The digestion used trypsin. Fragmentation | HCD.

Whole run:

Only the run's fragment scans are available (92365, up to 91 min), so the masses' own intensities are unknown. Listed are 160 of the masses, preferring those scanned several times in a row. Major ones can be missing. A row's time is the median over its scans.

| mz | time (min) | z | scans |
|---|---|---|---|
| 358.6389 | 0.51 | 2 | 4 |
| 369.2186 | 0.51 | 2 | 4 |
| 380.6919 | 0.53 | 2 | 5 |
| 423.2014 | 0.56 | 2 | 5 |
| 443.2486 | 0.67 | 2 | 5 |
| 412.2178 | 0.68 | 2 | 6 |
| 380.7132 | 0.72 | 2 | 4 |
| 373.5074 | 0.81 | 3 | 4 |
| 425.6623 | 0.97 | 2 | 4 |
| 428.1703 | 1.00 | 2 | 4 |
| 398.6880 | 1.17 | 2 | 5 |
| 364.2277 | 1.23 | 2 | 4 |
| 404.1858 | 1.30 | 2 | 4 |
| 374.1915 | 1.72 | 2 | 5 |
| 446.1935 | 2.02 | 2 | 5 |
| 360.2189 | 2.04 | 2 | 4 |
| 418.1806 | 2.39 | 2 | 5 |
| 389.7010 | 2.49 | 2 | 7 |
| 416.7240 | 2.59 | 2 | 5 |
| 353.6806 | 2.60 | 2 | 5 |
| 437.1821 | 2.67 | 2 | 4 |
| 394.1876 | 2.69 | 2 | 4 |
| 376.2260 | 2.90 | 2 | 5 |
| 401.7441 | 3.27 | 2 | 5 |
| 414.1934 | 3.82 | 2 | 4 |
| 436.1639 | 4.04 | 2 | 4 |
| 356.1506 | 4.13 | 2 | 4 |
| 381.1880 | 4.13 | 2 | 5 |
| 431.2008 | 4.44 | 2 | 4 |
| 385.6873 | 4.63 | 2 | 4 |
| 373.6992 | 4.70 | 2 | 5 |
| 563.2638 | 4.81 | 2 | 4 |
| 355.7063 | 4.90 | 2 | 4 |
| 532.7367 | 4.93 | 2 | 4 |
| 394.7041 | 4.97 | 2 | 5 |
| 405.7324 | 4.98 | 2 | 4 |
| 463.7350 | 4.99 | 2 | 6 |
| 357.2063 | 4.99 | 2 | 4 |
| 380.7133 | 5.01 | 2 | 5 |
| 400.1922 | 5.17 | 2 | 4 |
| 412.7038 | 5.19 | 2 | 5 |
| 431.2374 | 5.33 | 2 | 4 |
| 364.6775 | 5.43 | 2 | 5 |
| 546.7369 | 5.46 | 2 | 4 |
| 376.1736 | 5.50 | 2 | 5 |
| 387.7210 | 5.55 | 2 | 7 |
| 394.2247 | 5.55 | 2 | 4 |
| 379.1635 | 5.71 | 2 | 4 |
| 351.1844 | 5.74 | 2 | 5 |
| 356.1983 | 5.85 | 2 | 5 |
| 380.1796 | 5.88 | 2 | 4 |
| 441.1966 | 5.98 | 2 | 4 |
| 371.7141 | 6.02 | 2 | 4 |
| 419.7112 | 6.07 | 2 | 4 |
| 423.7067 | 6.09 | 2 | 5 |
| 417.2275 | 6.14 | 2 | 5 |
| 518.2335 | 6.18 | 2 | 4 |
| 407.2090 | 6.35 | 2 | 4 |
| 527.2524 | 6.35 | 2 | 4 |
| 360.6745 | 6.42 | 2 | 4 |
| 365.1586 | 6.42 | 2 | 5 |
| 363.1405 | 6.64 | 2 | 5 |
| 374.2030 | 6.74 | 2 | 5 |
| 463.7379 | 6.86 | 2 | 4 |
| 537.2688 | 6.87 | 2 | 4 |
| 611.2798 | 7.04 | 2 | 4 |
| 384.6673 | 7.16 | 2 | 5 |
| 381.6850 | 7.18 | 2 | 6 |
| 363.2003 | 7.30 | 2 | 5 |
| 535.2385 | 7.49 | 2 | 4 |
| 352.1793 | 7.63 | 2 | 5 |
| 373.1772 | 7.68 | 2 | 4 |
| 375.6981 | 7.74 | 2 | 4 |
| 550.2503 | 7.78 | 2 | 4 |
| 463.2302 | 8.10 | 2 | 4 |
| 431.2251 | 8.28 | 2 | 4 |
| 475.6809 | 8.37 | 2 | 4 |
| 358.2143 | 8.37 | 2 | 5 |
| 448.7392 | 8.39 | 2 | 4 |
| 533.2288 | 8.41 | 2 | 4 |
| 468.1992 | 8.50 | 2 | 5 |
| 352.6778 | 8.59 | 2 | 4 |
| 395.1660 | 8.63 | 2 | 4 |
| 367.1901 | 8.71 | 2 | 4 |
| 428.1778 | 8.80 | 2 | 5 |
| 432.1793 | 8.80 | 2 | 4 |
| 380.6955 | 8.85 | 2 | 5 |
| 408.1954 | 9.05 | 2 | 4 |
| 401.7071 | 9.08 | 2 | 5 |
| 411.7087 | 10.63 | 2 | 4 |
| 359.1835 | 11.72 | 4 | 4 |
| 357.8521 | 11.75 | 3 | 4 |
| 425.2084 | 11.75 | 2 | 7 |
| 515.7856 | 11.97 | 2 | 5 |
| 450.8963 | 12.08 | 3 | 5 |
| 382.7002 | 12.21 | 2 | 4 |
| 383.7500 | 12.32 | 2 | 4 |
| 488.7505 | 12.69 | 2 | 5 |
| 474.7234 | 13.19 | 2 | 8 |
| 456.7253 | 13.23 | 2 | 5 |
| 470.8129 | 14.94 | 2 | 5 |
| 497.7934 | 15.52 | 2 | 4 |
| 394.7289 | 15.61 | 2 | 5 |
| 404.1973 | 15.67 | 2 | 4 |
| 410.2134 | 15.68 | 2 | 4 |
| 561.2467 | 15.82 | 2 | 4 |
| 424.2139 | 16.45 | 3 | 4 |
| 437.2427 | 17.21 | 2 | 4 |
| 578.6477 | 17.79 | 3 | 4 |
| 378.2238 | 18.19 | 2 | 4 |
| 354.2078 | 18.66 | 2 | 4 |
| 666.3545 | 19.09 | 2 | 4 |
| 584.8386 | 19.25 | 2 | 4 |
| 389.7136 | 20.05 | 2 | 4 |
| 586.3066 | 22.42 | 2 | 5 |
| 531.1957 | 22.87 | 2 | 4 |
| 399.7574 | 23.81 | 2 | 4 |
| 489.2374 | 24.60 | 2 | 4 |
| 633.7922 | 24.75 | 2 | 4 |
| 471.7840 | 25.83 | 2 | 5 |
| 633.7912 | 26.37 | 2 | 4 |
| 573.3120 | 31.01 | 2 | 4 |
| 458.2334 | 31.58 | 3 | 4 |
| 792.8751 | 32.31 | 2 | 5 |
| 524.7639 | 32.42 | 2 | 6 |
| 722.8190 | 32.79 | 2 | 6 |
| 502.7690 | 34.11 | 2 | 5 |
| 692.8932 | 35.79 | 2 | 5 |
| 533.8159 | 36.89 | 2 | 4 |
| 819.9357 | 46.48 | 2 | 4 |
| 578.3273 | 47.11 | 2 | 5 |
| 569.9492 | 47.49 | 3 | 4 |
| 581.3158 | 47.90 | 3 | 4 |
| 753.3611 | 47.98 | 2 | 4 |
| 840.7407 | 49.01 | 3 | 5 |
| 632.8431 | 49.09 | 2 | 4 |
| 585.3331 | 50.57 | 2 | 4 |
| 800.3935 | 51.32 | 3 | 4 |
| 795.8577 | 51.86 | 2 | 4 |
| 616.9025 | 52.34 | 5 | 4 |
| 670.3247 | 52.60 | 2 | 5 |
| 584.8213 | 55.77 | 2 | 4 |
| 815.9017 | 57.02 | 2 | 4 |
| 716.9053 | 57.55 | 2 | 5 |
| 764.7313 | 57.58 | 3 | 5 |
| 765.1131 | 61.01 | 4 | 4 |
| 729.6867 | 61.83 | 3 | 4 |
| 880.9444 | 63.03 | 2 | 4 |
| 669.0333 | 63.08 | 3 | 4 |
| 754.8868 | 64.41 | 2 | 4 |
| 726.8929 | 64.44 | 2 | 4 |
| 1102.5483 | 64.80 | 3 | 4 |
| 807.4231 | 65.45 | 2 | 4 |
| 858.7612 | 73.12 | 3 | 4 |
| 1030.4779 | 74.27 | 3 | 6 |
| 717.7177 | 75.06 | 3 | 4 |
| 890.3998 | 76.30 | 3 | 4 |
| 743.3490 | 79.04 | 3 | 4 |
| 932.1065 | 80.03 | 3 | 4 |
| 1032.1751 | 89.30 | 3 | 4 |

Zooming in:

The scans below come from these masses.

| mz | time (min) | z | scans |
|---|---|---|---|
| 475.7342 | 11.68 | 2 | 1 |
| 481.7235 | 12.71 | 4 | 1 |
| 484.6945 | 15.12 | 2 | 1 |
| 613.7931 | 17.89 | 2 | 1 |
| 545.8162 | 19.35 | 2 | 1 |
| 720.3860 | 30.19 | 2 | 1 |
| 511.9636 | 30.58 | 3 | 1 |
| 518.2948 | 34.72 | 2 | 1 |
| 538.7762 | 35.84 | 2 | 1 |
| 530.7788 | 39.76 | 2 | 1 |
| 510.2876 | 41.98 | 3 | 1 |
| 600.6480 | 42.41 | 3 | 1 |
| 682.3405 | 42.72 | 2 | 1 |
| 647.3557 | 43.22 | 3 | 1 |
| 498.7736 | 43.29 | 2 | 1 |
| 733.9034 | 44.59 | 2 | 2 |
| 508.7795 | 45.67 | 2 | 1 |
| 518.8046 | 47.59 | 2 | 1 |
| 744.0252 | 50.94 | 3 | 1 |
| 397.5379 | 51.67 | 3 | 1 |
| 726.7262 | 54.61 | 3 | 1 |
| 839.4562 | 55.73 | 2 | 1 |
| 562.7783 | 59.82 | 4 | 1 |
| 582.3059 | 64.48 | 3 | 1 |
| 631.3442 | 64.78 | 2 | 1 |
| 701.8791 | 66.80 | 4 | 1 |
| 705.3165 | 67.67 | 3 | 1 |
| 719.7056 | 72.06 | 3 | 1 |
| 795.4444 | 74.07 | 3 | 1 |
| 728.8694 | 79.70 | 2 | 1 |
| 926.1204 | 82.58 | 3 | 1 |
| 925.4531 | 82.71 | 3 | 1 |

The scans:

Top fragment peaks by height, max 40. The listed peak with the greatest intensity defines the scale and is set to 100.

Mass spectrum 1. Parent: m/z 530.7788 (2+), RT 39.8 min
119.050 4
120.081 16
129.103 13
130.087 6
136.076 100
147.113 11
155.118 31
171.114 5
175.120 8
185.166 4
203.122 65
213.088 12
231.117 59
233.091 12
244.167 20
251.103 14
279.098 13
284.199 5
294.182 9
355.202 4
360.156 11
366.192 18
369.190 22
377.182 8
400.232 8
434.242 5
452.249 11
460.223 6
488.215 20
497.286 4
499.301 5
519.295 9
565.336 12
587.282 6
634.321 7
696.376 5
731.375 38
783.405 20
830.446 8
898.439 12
Fragment matches: 203.12 -> a_2+, 231.12 -> b_2+, 731.38 -> y_6+, 244.17 -> y_2+, 488.22 -> internal-PDFQ, 366.19 -> y_6++, 120.08 -> Imm-F, 129.10 -> y_1-H2O+, 213.09 -> internal-PD, 147.11 -> y_1+, 360.16 -> internal-PDF, 519.30 -> y_4+, 830.45 -> y_7+, 634.32 -> y_5+, 130.09 -> y_1-NH3+, 355.20 -> y_3-NH3+
Best match: VMVPDFQPK, 99%
Another precursor seems to contribute: YDSMLGTFK (2+), giving 279.10 -> b_2+, 294.18 -> y_2+, 452.25 -> y_4+, 565.34 -> y_5+, 696.38 -> y_6+, 783.41 -> y_7+, 898.44 -> y_8+

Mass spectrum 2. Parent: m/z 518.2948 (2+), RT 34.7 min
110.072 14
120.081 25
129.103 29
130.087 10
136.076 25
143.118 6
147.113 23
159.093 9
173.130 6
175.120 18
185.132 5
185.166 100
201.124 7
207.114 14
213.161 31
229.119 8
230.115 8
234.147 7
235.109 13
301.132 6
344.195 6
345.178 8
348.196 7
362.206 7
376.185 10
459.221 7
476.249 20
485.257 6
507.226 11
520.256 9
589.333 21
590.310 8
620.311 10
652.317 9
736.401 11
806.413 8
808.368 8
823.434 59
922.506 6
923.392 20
Fragment matches: 185.17 -> a_2+, 823.43 -> y_7+, 213.16 -> b_2+, 129.10 -> y_1-H2O+, 120.08 -> Imm-F, 147.11 -> y_1+, 589.33 -> y_5+, 476.25 -> y_4+, 207.11 -> internal-SF-CO, 235.11 -> internal-SF, 736.40 -> y_6+, 130.09 -> y_1-NH3+, 806.41 -> y_7-NH3+, 345.18 -> y_3-NH3+, 230.12 -> y_4-NH3++, 459.22 -> y_4-NH3+, 362.21 -> y_3+, 234.15 -> y_2+, 348.20 -> internal-SFL, 922.51 -> y_8+, 344.20 -> y_3-H2O+
Best match: LVSFLNQSK, 99%

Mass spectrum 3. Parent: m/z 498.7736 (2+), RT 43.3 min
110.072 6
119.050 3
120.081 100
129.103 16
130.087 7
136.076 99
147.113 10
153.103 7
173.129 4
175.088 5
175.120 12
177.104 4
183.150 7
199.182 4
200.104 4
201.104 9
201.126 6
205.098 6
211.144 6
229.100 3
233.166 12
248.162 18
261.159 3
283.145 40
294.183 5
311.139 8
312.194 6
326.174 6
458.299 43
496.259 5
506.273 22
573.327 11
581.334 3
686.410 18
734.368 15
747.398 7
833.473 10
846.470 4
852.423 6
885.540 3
Fragment matches: 120.08 -> Imm-F, 136.08 -> Imm-Y, 458.30 -> y_4+, 283.15 -> a_2+, 686.41 -> y_6+, 248.16 -> y_2+, 129.10 -> y_1-H2O+, 233.17 -> internal-FI-CO, 573.33 -> y_5+, 833.47 -> y_7+, 147.11 -> y_1+, 311.14 -> b_2+, 183.15 -> internal-PI-CO, 130.09 -> y_1-NH3+, 326.17 -> internal-IDP, 211.14 -> internal-PI, 312.19 -> internal-PIT, 294.18 -> internal-PIT-H2O, 261.16 -> internal-FI
Best match: YFIDPITK, 99%

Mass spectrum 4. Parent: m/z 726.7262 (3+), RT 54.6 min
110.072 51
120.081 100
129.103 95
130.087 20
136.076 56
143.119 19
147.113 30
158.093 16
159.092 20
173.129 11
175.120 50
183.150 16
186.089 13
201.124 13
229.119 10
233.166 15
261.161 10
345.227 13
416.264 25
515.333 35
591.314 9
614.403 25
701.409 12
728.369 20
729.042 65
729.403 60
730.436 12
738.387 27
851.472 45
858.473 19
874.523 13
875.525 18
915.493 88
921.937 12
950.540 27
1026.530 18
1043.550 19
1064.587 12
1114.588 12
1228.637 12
Fragment matches: 120.08 -> Imm-F, 915.49 -> y_9+, 136.08 -> Imm-Y, 175.12 -> y_1+, 851.47 -> b_7+, 515.33 -> y_5+, 738.39 -> b_6+, 950.54 -> b_8+, 416.26 -> y_4+, 614.40 -> y_6+, 858.47 -> y_8+, 1043.55 -> y_10+, 1026.53 -> y_10-NH3+, 158.09 -> y_1-NH3+, 233.17 -> internal-FL-CO, 186.09 -> internal-NA, 345.23 -> y_3+, 1114.59 -> y_11+, 1064.59 -> b_9+, 1228.64 -> y_12+, 261.16 -> internal-FL, 591.31 -> b_5+
Best match: KLYGEFLVNAQGEDVVAGIR, 99%

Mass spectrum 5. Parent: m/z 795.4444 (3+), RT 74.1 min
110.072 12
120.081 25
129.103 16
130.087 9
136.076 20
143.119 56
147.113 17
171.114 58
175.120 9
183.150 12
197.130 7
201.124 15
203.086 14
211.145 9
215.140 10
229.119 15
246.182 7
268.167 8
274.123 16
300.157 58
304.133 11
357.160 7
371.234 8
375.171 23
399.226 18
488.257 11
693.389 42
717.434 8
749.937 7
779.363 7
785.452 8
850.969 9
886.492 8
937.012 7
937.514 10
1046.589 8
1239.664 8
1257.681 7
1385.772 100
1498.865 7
Fragment matches: 1385.77 -> y_12+, 300.16 -> b_3+, 171.11 -> b_2+, 143.12 -> a_2+, 693.39 -> y_12++, 375.17 -> internal-TAMA, 399.23 -> b_4+, 147.11 -> y_1+, 129.10 -> y_1-H2O+, 274.12 -> internal-AMA, 201.12 -> internal-SL, 229.12 -> internal-VE, 203.09 -> internal-AM, 183.15 -> internal-IP-CO, 304.13 -> internal-TAM, 215.14 -> y_4-NH3++, 937.51 -> y_17++ iso1, 850.97 -> y_15++, 211.15 -> internal-IP, 130.09 -> y_1-NH3+, 1046.59 -> y_9+, 886.49 -> y_16++, 785.45 -> y_14++, 717.43 -> y_6+, 749.94 -> y_13++, 246.18 -> y_2+, 937.01 -> y_17++, 1498.87 -> y_13+
Best match: AVEVLTAMAIPLELTDRDSLVK, 99%

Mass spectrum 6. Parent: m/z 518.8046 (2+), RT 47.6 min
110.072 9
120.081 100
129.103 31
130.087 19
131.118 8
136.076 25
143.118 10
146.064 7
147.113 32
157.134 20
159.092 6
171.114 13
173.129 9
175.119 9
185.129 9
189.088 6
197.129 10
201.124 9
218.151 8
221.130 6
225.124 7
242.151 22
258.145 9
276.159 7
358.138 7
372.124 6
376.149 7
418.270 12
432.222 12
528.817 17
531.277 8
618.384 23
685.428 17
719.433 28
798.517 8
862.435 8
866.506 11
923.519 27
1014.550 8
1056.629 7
Fragment matches: 120.08 -> Imm-F, 147.11 -> y_1+, 129.10 -> y_1-H2O+, 719.43 -> y_7+, 923.52 -> y_9+, 618.38 -> y_6+, 157.13 -> internal-LA-CO, 130.09 -> y_1-NH3+, 171.11 -> b_2+, 418.27 -> y_4+, 866.51 -> y_8+, 143.12 -> a_2+, 201.12 -> y_2-NH3+, 185.13 -> internal-LA, 218.15 -> y_2+, 189.09 -> internal-TS
Best match: LGFTSLSLAK, 99%

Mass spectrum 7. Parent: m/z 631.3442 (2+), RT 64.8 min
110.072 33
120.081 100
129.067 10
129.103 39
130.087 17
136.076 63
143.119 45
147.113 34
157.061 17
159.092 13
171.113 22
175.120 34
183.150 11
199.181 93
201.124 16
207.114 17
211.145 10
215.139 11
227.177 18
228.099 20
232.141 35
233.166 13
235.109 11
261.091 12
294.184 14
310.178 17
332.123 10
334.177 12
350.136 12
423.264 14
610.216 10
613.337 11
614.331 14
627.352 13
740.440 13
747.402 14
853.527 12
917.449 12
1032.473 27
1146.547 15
Fragment matches: 120.08 -> Imm-F, 136.08 -> Imm-Y, 129.10 -> y_1-H2O+, 147.11 -> y_1+, 228.10 -> b_3-H2O+, 130.09 -> y_1-NH3+, 157.06 -> b_2-H2O+, 294.18 -> y_2+, 740.44 -> y_6+, 627.35 -> y_5+, 334.18 -> internal-IGY, 853.53 -> y_7+
Best match: SSAYLIGYLFK, 99%

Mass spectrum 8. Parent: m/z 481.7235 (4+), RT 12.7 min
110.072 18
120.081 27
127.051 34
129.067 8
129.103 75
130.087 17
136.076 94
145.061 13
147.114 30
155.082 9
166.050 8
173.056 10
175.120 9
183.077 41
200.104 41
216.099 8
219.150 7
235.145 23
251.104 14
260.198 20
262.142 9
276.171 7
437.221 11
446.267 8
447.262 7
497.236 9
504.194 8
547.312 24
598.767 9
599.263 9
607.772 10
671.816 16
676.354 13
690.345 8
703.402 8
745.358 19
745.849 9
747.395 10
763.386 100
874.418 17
Fragment matches: 136.08 -> Imm-Y, 129.10 -> y_1-H2O+, 147.11 -> y_1+, 120.08 -> Imm-F, 745.36 -> y_12++, 110.07 -> Imm-H, 130.09 -> y_1-NH3+, 671.82 -> y_11++, 145.06 -> a_2+, 173.06 -> b_2+, 607.77 -> y_10++, 497.24 -> y_12+++, 599.26 -> y_10-NH3++, 262.14 -> y_2+, 598.77 -> y_10-H2O++, 690.35 -> y_6+, 447.26 -> y_4+
Best match: GDYVFKEEEHNEGKDK, 99%

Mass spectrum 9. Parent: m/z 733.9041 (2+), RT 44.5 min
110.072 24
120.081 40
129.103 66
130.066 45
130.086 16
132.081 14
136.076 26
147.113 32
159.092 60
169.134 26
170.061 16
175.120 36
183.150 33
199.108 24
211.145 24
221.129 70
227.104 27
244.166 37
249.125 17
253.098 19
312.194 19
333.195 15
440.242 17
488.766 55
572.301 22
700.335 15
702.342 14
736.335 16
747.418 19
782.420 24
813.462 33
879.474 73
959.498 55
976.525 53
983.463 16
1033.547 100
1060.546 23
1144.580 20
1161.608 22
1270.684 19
Fragment matches: 959.50 -> y_9+, 175.12 -> y_1+, 136.08 -> Imm-Y, 169.13 -> a_2+, 1060.55 -> y_10+, 1270.68 -> y_12+, 747.42 -> y_7+
Best match: PVPITPDYGGPVVR, 90%

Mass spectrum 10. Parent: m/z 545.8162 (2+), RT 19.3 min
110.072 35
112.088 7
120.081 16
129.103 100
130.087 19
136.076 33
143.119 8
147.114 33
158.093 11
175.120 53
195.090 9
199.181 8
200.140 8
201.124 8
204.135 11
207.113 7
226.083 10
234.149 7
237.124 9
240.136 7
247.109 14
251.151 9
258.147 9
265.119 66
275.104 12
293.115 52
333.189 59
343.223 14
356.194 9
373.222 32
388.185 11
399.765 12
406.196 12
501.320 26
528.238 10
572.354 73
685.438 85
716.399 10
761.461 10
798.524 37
Fragment matches: 685.44 -> y_6+, 572.35 -> y_5+, 265.12 -> a_2+, 175.12 -> y_1+, 293.12 -> b_2+, 798.52 -> y_7+, 136.08 -> Imm-Y, 373.22 -> y_3+, 501.32 -> y_4+, 343.22 -> y_6++, 275.10 -> b_2-H2O+, 406.20 -> b_3+, 399.77 -> y_7++, 158.09 -> y_1-NH3+, 388.19 -> b_3-H2O+, 356.19 -> y_3-NH3+, 200.14 -> internal-AK, 112.09 -> Imm-R-NH3
Best match: EYILAKPTR, 95%

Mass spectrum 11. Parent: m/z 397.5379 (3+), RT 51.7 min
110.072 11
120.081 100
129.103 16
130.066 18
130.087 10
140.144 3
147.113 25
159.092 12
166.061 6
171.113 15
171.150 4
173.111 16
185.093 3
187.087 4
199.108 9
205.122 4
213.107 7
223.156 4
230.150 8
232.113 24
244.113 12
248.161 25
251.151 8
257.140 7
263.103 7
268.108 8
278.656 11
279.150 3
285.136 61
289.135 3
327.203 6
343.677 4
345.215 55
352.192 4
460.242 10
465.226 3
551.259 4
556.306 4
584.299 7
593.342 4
Fragment matches: 120.08 -> Imm-F, 285.14 -> b_2+, 345.22 -> y_3+, 248.16 -> y_2+, 147.11 -> y_1+, 129.10 -> y_1-H2O+, 173.11 -> y_3++, 171.11 -> internal-PT-CO, 159.09 -> Imm-W, 110.07 -> Imm-H, 130.09 -> y_1-NH3+, 460.24 -> y_4+, 199.11 -> internal-PT, 251.15 -> internal-HL, 230.15 -> y_2-H2O+, 263.10 -> internal-FD, 584.30 -> b_4+, 257.14 -> a_2+, 327.20 -> y_3-H2O+, 556.31 -> a_4+, 223.16 -> internal-HL-CO
Best match: FHLWFDPTK, 99%

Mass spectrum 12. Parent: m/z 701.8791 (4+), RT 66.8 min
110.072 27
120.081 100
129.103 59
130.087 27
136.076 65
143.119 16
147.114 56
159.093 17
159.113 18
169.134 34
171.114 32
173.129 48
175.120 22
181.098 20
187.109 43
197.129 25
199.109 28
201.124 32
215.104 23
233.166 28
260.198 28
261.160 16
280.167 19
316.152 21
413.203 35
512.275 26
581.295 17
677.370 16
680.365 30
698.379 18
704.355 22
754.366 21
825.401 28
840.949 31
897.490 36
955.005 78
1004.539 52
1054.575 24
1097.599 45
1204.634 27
Fragment matches: 955.01 -> y_16++, 136.08 -> Imm-Y, 129.10 -> y_1-H2O+, 147.11 -> y_1+, 1004.54 -> y_17++, 173.13 -> internal-TV-CO, 1097.60 -> y_19++, 187.11 -> internal-VS, 897.49 -> y_15++, 413.20 -> y_7++, 169.13 -> a_2+, 171.11 -> internal-PT-CO, 201.12 -> internal-TV, 840.95 -> y_14++, 680.37 -> b_7-H2O+, 260.20 -> y_2+, 825.40 -> y_7+, 199.11 -> internal-PT, 130.09 -> y_1-NH3+, 1204.63 -> y_21++, 512.28 -> b_5+, 197.13 -> b_2+, 215.10 -> internal-VD, 754.37 -> y_6+, 316.15 -> internal-TVD, 181.10 -> internal-PT-H2O, 280.17 -> b_3-H2O+, 698.38 -> b_7+, 159.11 -> internal-VS-CO
Best match: VPTVDVSVVDLTVRLEKEASYDEIK, 99%

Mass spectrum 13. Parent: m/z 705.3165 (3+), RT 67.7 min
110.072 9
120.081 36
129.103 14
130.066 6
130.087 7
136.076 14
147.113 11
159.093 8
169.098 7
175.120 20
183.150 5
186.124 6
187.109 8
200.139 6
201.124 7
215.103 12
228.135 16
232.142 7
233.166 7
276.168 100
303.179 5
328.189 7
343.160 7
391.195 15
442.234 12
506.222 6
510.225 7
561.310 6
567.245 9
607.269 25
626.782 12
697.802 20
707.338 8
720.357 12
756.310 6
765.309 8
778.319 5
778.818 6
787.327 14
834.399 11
Fragment matches: 276.17 -> y_2+, 120.08 -> Imm-F, 607.27 -> y_5+, 175.12 -> y_1+, 228.14 -> internal-LN, 391.20 -> y_3+, 787.33 -> y_13++, 215.10 -> b_2+, 442.23 -> b_4+, 720.36 -> y_6+, 834.40 -> y_7+, 187.11 -> a_2+, 343.16 -> internal-DLN, 328.19 -> b_3+, 778.82 -> y_13-NH3++, 200.14 -> internal-LN-CO, 506.22 -> y_4+, 778.32 -> y_13-H2O++
Best match: VDLNVPLDDNFNITDDTR + a calcium ion in place of two protons (+37.947 Da) (site open), 90%

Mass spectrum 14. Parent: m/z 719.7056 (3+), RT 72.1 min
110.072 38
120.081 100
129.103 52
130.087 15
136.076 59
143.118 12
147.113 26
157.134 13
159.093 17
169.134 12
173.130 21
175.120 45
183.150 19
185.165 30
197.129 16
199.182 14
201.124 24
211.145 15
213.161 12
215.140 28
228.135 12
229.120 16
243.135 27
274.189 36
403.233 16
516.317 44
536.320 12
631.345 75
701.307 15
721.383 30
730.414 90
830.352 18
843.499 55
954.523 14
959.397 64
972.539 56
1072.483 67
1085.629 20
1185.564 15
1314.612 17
Fragment matches: 730.41 -> y_6+, 631.35 -> y_5+, 1072.48 -> b_9+, 959.40 -> b_8+, 972.54 -> y_8+, 843.50 -> y_7+, 175.12 -> y_1+, 516.32 -> y_4+, 274.19 -> y_2+, 185.17 -> internal-LV-CO, 215.14 -> internal-EL-CO, 243.14 -> internal-EL, 201.12 -> internal-DL-CO, 1085.63 -> y_9+, 830.35 -> b_7+, 1314.61 -> b_11+, 229.12 -> internal-DL, 403.23 -> y_3+, 1185.56 -> b_10+, 701.31 -> b_6+, 954.52 -> y_8-H2O+, 213.16 -> internal-LV, 228.14 -> internal-QV
Best match: KDQVDDEELLELVDLEVR, 99%

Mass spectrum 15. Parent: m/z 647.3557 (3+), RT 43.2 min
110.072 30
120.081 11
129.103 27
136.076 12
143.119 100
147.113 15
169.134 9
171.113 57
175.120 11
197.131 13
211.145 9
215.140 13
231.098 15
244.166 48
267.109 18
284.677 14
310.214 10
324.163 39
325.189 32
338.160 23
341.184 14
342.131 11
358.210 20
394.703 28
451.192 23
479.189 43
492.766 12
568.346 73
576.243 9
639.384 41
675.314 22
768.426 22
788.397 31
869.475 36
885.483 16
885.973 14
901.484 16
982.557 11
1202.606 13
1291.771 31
Fragment matches: 143.12 -> a_2+, 568.35 -> y_5+, 171.11 -> b_2+, 244.17 -> y_2+, 479.19 -> internal-PEDH, 639.38 -> y_6+, 869.48 -> y_8+, 325.19 -> internal-PLN, 1291.77 -> y_12+, 110.07 -> Imm-H, 129.10 -> y_1-H2O+, 768.43 -> y_7+, 675.31 -> internal-PEDHPV, 358.21 -> y_3+, 885.48 -> y_16++, 147.11 -> y_1+, 231.10 -> internal-TE, 284.68 -> y_5++, 341.18 -> y_3-NH3+, 197.13 -> internal-PV, 215.14 -> internal-LT, 342.13 -> internal-PED, 982.56 -> y_9+, 310.21 -> internal-PVL, 211.15 -> internal-PL, 169.13 -> internal-PV-CO, 576.24 -> internal-PEDHP
Best match: VAPEDHPVLLTEAPLNPK, 99%

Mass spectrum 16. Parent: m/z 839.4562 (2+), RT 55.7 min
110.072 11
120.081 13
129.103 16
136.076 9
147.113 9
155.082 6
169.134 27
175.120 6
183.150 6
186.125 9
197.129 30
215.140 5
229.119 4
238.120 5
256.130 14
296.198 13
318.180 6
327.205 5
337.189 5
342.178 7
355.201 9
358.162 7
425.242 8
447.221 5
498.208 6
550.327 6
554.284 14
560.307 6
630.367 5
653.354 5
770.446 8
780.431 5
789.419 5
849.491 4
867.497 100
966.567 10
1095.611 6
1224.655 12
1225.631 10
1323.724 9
Fragment matches: 867.50 -> y_9+, 197.13 -> internal-PV, 169.13 -> internal-PV-CO, 129.10 -> y_1-H2O+, 256.13 -> b_3+, 554.28 -> internal-PVVEE, 296.20 -> internal-PVV, 1224.66 -> y_12+, 966.57 -> y_10+, 186.13 -> y_2-H2O+, 147.11 -> y_1+, 1323.72 -> y_13+, 355.20 -> b_4+, 770.45 -> y_8+, 425.24 -> internal-PVVE, 358.16 -> internal-VEE, 550.33 -> internal-PPLLE, 1095.61 -> y_11+, 318.18 -> y_4+, 560.31 -> y_6+, 238.12 -> b_3-H2O+, 337.19 -> b_4-H2O+, 653.35 -> y_13-H2O++, 447.22 -> y_5+, 327.21 -> a_4+, 849.49 -> y_9-H2O+, 229.12 -> internal-VE
Best match: SAPVVEEVPPLLEGGGK, 99%

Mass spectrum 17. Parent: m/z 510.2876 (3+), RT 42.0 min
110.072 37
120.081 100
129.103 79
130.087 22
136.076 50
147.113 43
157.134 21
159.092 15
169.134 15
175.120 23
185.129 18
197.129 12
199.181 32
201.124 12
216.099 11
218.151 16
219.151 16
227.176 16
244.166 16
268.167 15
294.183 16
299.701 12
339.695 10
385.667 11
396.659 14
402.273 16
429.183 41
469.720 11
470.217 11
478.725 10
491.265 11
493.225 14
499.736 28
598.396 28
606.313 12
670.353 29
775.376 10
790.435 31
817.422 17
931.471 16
Fragment matches: 120.08 -> Imm-F, 129.10 -> a_2+, 147.11 -> y_1+, 670.35 -> b_6+, 598.40 -> y_6+, 130.09 -> y_1-NH3+, 157.13 -> internal-AI-CO, 185.13 -> internal-AI, 817.42 -> b_7+, 931.47 -> b_8+, 402.27 -> y_4+, 218.15 -> y_2+, 169.13 -> internal-PV-CO, 268.17 -> internal-PVA, 197.13 -> internal-PV, 299.70 -> y_6++, 201.12 -> y_2-NH3+
Best match: GVLREDFNPVAIAK, 40% or none of these, 60%

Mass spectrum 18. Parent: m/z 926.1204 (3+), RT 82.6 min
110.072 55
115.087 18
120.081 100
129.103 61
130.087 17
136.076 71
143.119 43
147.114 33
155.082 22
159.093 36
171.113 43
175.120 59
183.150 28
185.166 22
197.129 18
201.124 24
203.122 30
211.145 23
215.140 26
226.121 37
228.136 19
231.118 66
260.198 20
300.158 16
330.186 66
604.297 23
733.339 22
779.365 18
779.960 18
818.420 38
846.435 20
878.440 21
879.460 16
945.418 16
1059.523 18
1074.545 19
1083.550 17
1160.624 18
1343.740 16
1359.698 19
Fragment matches: 120.08 -> Imm-F, 231.12 -> b_2+, 330.19 -> b_3+, 129.10 -> y_1-H2O+, 147.11 -> y_1+, 203.12 -> a_2+, 604.30 -> y_6+, 733.34 -> y_7+, 846.44 -> y_8+, 260.20 -> y_2+, 1074.55 -> y_10+, 130.09 -> y_1-NH3+, 300.16 -> internal-LEG
Best match: MVVIPPGMDFSNVNAQDLLEGDGDLK at M+2, 85% or none of these, 15%

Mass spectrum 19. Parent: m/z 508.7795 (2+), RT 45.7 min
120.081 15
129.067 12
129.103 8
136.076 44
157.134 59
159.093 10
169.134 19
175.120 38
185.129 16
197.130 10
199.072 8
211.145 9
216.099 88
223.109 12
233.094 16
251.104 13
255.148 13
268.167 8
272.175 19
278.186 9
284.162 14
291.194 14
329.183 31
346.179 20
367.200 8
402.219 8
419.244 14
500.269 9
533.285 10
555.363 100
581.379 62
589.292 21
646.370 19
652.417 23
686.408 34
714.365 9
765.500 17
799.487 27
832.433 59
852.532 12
Fragment matches: 157.13 -> a_2+, 832.43 -> y_7+, 175.12 -> y_1+, 646.37 -> y_5+, 185.13 -> b_2+, 120.08 -> Imm-F, 419.24 -> y_3+, 533.29 -> y_4+, 500.27 -> p-NH3++, 402.22 -> y_3-NH3+
Best match: ALGELNPFR, 99%
Another precursor seems to contribute: YSLAPLVPR (2+), giving 251.10 -> b_2+, 272.18 -> y_2+, 581.38 -> y_5+, 652.42 -> y_6+, 765.50 -> y_7+, 852.53 -> y_8+

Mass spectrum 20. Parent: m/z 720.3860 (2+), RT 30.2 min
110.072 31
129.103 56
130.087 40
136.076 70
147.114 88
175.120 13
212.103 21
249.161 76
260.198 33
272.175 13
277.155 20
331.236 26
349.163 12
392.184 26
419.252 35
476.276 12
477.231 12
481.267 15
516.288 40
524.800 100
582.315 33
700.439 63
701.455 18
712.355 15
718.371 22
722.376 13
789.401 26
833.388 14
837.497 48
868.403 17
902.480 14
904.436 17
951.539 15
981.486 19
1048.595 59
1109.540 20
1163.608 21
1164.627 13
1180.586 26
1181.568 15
Fragment matches: 524.80 -> y_10++, 147.11 -> y_1+, 249.16 -> a_2+, 136.08 -> Imm-Y, 700.44 -> y_7+, 1048.60 -> y_10+, 129.10 -> y_1-H2O+, 837.50 -> y_8+, 130.09 -> y_1-NH3+, 516.29 -> y_10-NH3++, 419.25 -> y_8++, 582.32 -> y_11++, 260.20 -> y_2+, 110.07 -> Imm-H, 1180.59 -> b_11+, 331.24 -> y_3+, 392.18 -> b_3+, 212.10 -> internal-PN, 277.16 -> b_2+, 1109.54 -> b_10+, 981.49 -> b_9+, 868.40 -> b_8+, 951.54 -> y_9+, 349.16 -> internal-PNH, 476.28 -> y_9++
Best match: LYDPNHGALQALK, 99%

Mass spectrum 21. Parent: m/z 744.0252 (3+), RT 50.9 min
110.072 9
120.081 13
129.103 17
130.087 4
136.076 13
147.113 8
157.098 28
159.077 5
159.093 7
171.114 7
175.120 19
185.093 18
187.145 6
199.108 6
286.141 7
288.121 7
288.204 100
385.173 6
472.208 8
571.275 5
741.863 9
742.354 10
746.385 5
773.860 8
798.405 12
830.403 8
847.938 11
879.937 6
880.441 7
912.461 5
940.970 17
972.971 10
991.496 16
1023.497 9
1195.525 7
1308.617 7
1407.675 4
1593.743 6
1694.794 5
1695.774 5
Fragment matches: 288.20 -> y_2+, 157.10 -> a_2+, 175.12 -> y_1+, 185.09 -> b_2+, 940.97 -> y_16-CH4SO++, 991.50 -> y_17-CH4SO++, 120.08 -> Imm-F, 798.41 -> y_13-CH4SO++, 847.94 -> y_14-CH4SO++, 972.97 -> y_16++, 741.86 -> y_12-CH4SO++, 1023.50 -> y_17++, 472.21 -> b_5+, 773.86 -> y_12++, 830.40 -> y_13++, 288.12 -> internal-TGE, 171.11 -> internal-PT-CO, 286.14 -> b_3+, 880.44 -> y_14++ iso1, 159.09 -> Imm-W, 385.17 -> internal-PTGE, 199.11 -> internal-PT, 879.94 -> y_14++, 571.28 -> b_6+, 159.08 -> internal-TG
Best match: SPTGEVIFGGETM[Oxidation]RFW[Oxidation]DLR, 35% or none of these, 65%

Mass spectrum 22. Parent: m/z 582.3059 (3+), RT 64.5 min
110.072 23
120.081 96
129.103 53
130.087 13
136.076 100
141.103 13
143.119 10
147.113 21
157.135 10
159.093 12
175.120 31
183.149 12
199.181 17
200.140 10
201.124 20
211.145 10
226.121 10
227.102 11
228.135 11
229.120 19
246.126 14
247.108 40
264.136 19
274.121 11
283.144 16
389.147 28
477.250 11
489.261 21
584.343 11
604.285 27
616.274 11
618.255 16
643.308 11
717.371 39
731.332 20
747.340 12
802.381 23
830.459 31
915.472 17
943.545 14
Fragment matches: 717.37 -> y_5+, 175.12 -> y_1+, 830.46 -> y_6+, 604.29 -> y_4+, 802.38 -> b_7+, 489.26 -> y_3+, 731.33 -> b_6+, 915.47 -> b_8+, 618.26 -> b_5+, 943.55 -> y_7+, 159.09 -> Imm-W, 227.10 -> b_2-NH3+, 226.12 -> b_2-H2O+
Best match: KDMENLAILLDQWR, 99%

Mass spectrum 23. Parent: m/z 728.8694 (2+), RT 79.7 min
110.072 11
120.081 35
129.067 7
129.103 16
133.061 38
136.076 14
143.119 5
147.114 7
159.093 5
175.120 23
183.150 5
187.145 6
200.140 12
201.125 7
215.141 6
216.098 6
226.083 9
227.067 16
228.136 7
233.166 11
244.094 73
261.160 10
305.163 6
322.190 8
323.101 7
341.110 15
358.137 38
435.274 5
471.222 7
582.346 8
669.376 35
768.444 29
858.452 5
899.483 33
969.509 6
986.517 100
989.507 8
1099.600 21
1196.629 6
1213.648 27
Fragment matches: 986.52 -> y_8+, 244.09 -> b_2+, 358.14 -> b_3+, 120.08 -> Imm-F, 669.38 -> y_5+, 899.48 -> y_7+, 768.44 -> y_6+, 1213.65 -> y_10+, 175.12 -> y_1+, 1099.60 -> y_9+, 227.07 -> b_2-NH3+, 341.11 -> b_3-NH3+, 200.14 -> internal-NL-CO, 233.17 -> internal-FL-CO, 261.16 -> internal-FL, 226.08 -> b_2-H2O+, 322.19 -> y_2+, 582.35 -> y_4+, 228.14 -> internal-NL, 471.22 -> b_4+, 201.13 -> internal-LS, 305.16 -> y_2-NH3+, 216.10 -> a_2+, 1196.63 -> y_10-NH3+, 435.27 -> y_3+
Best match: DQNLSMVSFLFR, 99%

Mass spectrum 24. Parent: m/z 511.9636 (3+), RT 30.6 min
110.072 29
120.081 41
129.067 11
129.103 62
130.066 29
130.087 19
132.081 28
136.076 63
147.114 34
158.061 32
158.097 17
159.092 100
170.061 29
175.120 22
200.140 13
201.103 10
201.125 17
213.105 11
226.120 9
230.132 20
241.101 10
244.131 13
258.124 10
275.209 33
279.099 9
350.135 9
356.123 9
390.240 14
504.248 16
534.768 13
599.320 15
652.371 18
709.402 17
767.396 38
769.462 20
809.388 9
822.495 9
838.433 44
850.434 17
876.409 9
Fragment matches: 129.10 -> y_1-H2O+, 147.11 -> y_1+, 110.07 -> Imm-H, 130.09 -> y_1-NH3+, 652.37 -> y_6+, 709.40 -> y_7+, 599.32 -> b_5+, 822.50 -> y_8+
Best match: LQTQQILGSPIAHK, 90%

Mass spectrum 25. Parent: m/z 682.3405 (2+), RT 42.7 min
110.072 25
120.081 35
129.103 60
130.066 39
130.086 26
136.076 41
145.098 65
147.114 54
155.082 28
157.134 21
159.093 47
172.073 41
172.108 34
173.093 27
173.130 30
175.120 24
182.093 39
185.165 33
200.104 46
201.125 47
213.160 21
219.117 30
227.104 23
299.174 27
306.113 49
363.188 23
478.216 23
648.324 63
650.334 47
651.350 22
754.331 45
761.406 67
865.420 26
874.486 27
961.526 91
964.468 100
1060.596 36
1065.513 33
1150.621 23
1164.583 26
Fragment matches: 964.47 -> y_8+, 129.10 -> y_1-H2O+, 147.11 -> y_1+, 200.10 -> b_2+, 754.33 -> y_6+, 182.09 -> b_2-H2O+, 120.08 -> Imm-F, 172.11 -> a_2+, 1065.51 -> y_9+, 299.17 -> b_3+, 130.09 -> y_1-NH3+, 1164.58 -> y_10+
Best match: QAVTPLSEFEDK, 90%

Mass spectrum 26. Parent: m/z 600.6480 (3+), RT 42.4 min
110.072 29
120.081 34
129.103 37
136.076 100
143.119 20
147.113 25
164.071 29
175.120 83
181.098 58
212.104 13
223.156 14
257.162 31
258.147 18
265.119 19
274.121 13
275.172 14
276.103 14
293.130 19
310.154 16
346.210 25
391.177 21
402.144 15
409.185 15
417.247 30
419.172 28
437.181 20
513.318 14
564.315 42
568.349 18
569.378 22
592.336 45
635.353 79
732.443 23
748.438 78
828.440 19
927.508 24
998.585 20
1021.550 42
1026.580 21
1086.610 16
Fragment matches: -
Best match: not identified

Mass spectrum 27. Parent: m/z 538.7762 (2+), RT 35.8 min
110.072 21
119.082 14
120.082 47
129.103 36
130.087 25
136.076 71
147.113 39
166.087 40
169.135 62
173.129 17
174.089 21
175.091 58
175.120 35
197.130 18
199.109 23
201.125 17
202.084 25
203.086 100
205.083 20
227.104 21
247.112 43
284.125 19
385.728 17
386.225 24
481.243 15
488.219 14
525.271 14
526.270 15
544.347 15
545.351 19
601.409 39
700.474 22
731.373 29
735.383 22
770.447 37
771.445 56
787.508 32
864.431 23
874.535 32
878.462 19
Against scan 1, the neutral mass is about 15.99 Da heavier. Shared peaks include that scan's y_1+ and y_6+. Moved by the same mass: that scan's b_2+ to 247.11.
Fragment matches: 120.08 -> Imm-F, 247.11 -> b_2+, 147.11 -> y_1+, 129.10 -> y_1-H2O+, 731.37 -> y_6+, 130.09 -> y_1-NH3+
Best match: VM[Oxidation]VPDFQPK, 90%

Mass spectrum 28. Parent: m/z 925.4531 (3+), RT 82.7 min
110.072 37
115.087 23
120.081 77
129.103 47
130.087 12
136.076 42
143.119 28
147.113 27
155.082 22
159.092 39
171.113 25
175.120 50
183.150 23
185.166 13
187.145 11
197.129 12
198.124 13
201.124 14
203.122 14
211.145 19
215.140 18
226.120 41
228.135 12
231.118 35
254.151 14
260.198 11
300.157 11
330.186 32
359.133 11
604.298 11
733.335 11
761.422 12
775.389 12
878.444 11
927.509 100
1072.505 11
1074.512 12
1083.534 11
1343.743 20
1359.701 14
Fragment matches: 120.08 -> Imm-F, 129.10 -> y_1-H2O+, 231.12 -> b_2+, 330.19 -> b_3+, 147.11 -> y_1+, 203.12 -> a_2+, 130.09 -> y_1-NH3+, 260.20 -> y_2+, 733.34 -> y_7+, 604.30 -> y_6+, 300.16 -> internal-LEG
Best match: MVVIPPGMDFSNVNAQDLLEGDGDLK, 90%

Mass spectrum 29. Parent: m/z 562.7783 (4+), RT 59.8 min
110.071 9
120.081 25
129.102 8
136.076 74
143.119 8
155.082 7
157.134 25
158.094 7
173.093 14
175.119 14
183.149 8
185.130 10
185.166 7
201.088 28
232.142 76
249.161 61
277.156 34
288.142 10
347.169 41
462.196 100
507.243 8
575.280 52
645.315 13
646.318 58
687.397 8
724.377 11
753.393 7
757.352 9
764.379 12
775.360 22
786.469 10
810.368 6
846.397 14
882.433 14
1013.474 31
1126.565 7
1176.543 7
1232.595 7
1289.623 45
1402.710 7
Fragment matches: 462.20 -> y_4+, 232.14 -> y_2+, 136.08 -> Imm-Y, 249.16 -> a_2+, 646.32 -> y_6+, 575.28 -> y_5+, 1289.62 -> b_11+, 347.17 -> y_3+, 277.16 -> b_2+, 201.09 -> internal-EA, 157.13 -> internal-LA-CO, 775.36 -> y_7+, 173.09 -> internal-EA-CO, 846.40 -> y_8+, 175.12 -> y_1+, 645.32 -> b_11++, 764.38 -> b_6+, 185.13 -> internal-LA, 288.14 -> y_5++, 757.35 -> y_7-H2O+, 1402.71 -> b_12+, 158.09 -> y_1-NH3+, 1232.60 -> b_10+
Best match: LYMEARPLEEGLAEAIDDGR, 99%

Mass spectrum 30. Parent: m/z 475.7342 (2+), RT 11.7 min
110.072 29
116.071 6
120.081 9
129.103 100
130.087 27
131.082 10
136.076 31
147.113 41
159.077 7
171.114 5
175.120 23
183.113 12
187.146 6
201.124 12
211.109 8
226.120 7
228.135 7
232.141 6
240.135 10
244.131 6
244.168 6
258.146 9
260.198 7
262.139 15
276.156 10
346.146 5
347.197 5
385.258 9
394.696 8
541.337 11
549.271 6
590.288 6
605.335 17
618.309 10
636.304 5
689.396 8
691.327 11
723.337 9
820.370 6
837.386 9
Fragment matches: 129.10 -> y_1-H2O+, 147.11 -> y_1+, 130.09 -> y_1-NH3+, 276.16 -> y_2+, 723.34 -> y_7+, 258.15 -> y_2-H2O+, 837.39 -> y_8+, 211.11 -> b_2-NH3+, 228.14 -> b_2+, 549.27 -> y_5+, 347.20 -> y_3+, 636.30 -> y_6+
Best match: LNSSAMAEK, 70% or INSSAMAEK, 30%
Mass alone cannot separate the I and L versions.

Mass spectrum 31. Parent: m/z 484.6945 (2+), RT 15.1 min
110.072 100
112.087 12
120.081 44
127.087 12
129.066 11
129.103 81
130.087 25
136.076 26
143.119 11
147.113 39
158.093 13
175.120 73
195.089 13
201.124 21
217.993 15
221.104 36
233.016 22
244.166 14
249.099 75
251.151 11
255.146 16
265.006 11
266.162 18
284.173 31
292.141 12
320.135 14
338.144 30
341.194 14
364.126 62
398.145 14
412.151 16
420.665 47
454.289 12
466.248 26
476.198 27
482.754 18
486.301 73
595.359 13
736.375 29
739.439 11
Fragment matches: -
Best match: not identified

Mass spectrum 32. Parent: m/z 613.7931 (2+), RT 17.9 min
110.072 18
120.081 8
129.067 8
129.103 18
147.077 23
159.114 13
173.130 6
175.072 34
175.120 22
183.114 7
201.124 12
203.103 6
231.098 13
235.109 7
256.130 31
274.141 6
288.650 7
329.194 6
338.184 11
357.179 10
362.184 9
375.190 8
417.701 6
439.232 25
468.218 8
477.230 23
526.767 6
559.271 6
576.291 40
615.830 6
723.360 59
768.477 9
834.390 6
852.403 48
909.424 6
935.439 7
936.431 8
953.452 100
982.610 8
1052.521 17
Fragment matches: 953.45 -> y_7+, 723.36 -> y_5+, 852.40 -> y_6+, 576.29 -> y_4+, 175.07 -> b_2+, 256.13 -> b_3-H2O+, 439.23 -> y_3+, 477.23 -> y_7++, 147.08 -> a_2+, 175.12 -> y_1+, 110.07 -> Imm-H, 1052.52 -> y_8+, 231.10 -> internal-TE, 201.12 -> internal-VT, 338.18 -> y_2+, 357.18 -> b_4-H2O+, 362.18 -> y_5++, 936.43 -> y_7-NH3+, 375.19 -> b_4+, 120.08 -> Imm-F, 935.44 -> y_7-H2O+, 183.11 -> internal-VT-H2O, 173.13 -> internal-VT-CO, 526.77 -> y_8++, 203.10 -> internal-TE-CO, 274.14 -> b_3+, 417.70 -> y_6-H2O++, 834.39 -> y_6-H2O+, 559.27 -> y_4-NH3+
Best match: SSVTEFHTYR, 99%

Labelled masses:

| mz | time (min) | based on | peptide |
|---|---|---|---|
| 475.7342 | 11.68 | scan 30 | LNSSAMAEK (I or L uncertain) |
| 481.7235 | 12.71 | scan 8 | GDYVFKEEEHNEGKDK |
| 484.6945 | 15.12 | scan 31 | not assigned |
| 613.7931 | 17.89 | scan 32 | SSVTEFHTYR |
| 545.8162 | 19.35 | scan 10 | EYILAKPTR |
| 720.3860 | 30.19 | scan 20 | LYDPNHGALQALK |
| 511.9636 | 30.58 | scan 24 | LQTQQILGSPIAHK |
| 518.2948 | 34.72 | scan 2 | LVSFLNQSK |
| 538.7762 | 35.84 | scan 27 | VM[Oxidation]VPDFQPK |
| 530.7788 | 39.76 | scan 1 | VMVPDFQPK |
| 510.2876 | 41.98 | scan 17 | GVLREDFNPVAIAK (only a guess) |
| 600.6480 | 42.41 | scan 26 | not assigned |
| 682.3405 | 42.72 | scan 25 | QAVTPLSEFEDK |
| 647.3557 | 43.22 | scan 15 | VAPEDHPVLLTEAPLNPK |
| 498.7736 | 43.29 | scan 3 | YFIDPITK |
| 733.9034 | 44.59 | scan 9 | PVPITPDYGGPVVR |
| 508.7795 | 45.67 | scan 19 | ALGELNPFR |
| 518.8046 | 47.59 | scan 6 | LGFTSLSLAK |
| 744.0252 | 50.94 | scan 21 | SPTGEVIFGGETM[Oxidation]RFW[Oxidation]DLR (only a guess) |
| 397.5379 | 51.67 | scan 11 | FHLWFDPTK |
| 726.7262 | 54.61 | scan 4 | KLYGEFLVNAQGEDVVAGIR |
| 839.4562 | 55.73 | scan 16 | SAPVVEEVPPLLEGGGK |
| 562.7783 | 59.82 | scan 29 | LYMEARPLEEGLAEAIDDGR |
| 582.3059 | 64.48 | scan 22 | KDMENLAILLDQWR |
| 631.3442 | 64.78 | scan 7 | SSAYLIGYLFK |
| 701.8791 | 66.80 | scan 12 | VPTVDVSVVDLTVRLEKEASYDEIK |
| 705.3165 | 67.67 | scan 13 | VDLNVPLDDNFNITDDTR with a calcium ion in place of two protons (+37.947 Da); the site is not settled |
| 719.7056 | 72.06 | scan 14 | KDQVDDEELLELVDLEVR |
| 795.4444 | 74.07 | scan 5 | AVEVLTAMAIPLELTDRDSLVK |
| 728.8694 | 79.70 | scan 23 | DQNLSMVSFLFR |
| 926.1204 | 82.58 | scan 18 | MVVIPPGMDFSNVNAQDLLEGDGDLK at M+2 |
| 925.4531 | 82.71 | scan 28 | MVVIPPGMDFSNVNAQDLLEGDGDLK |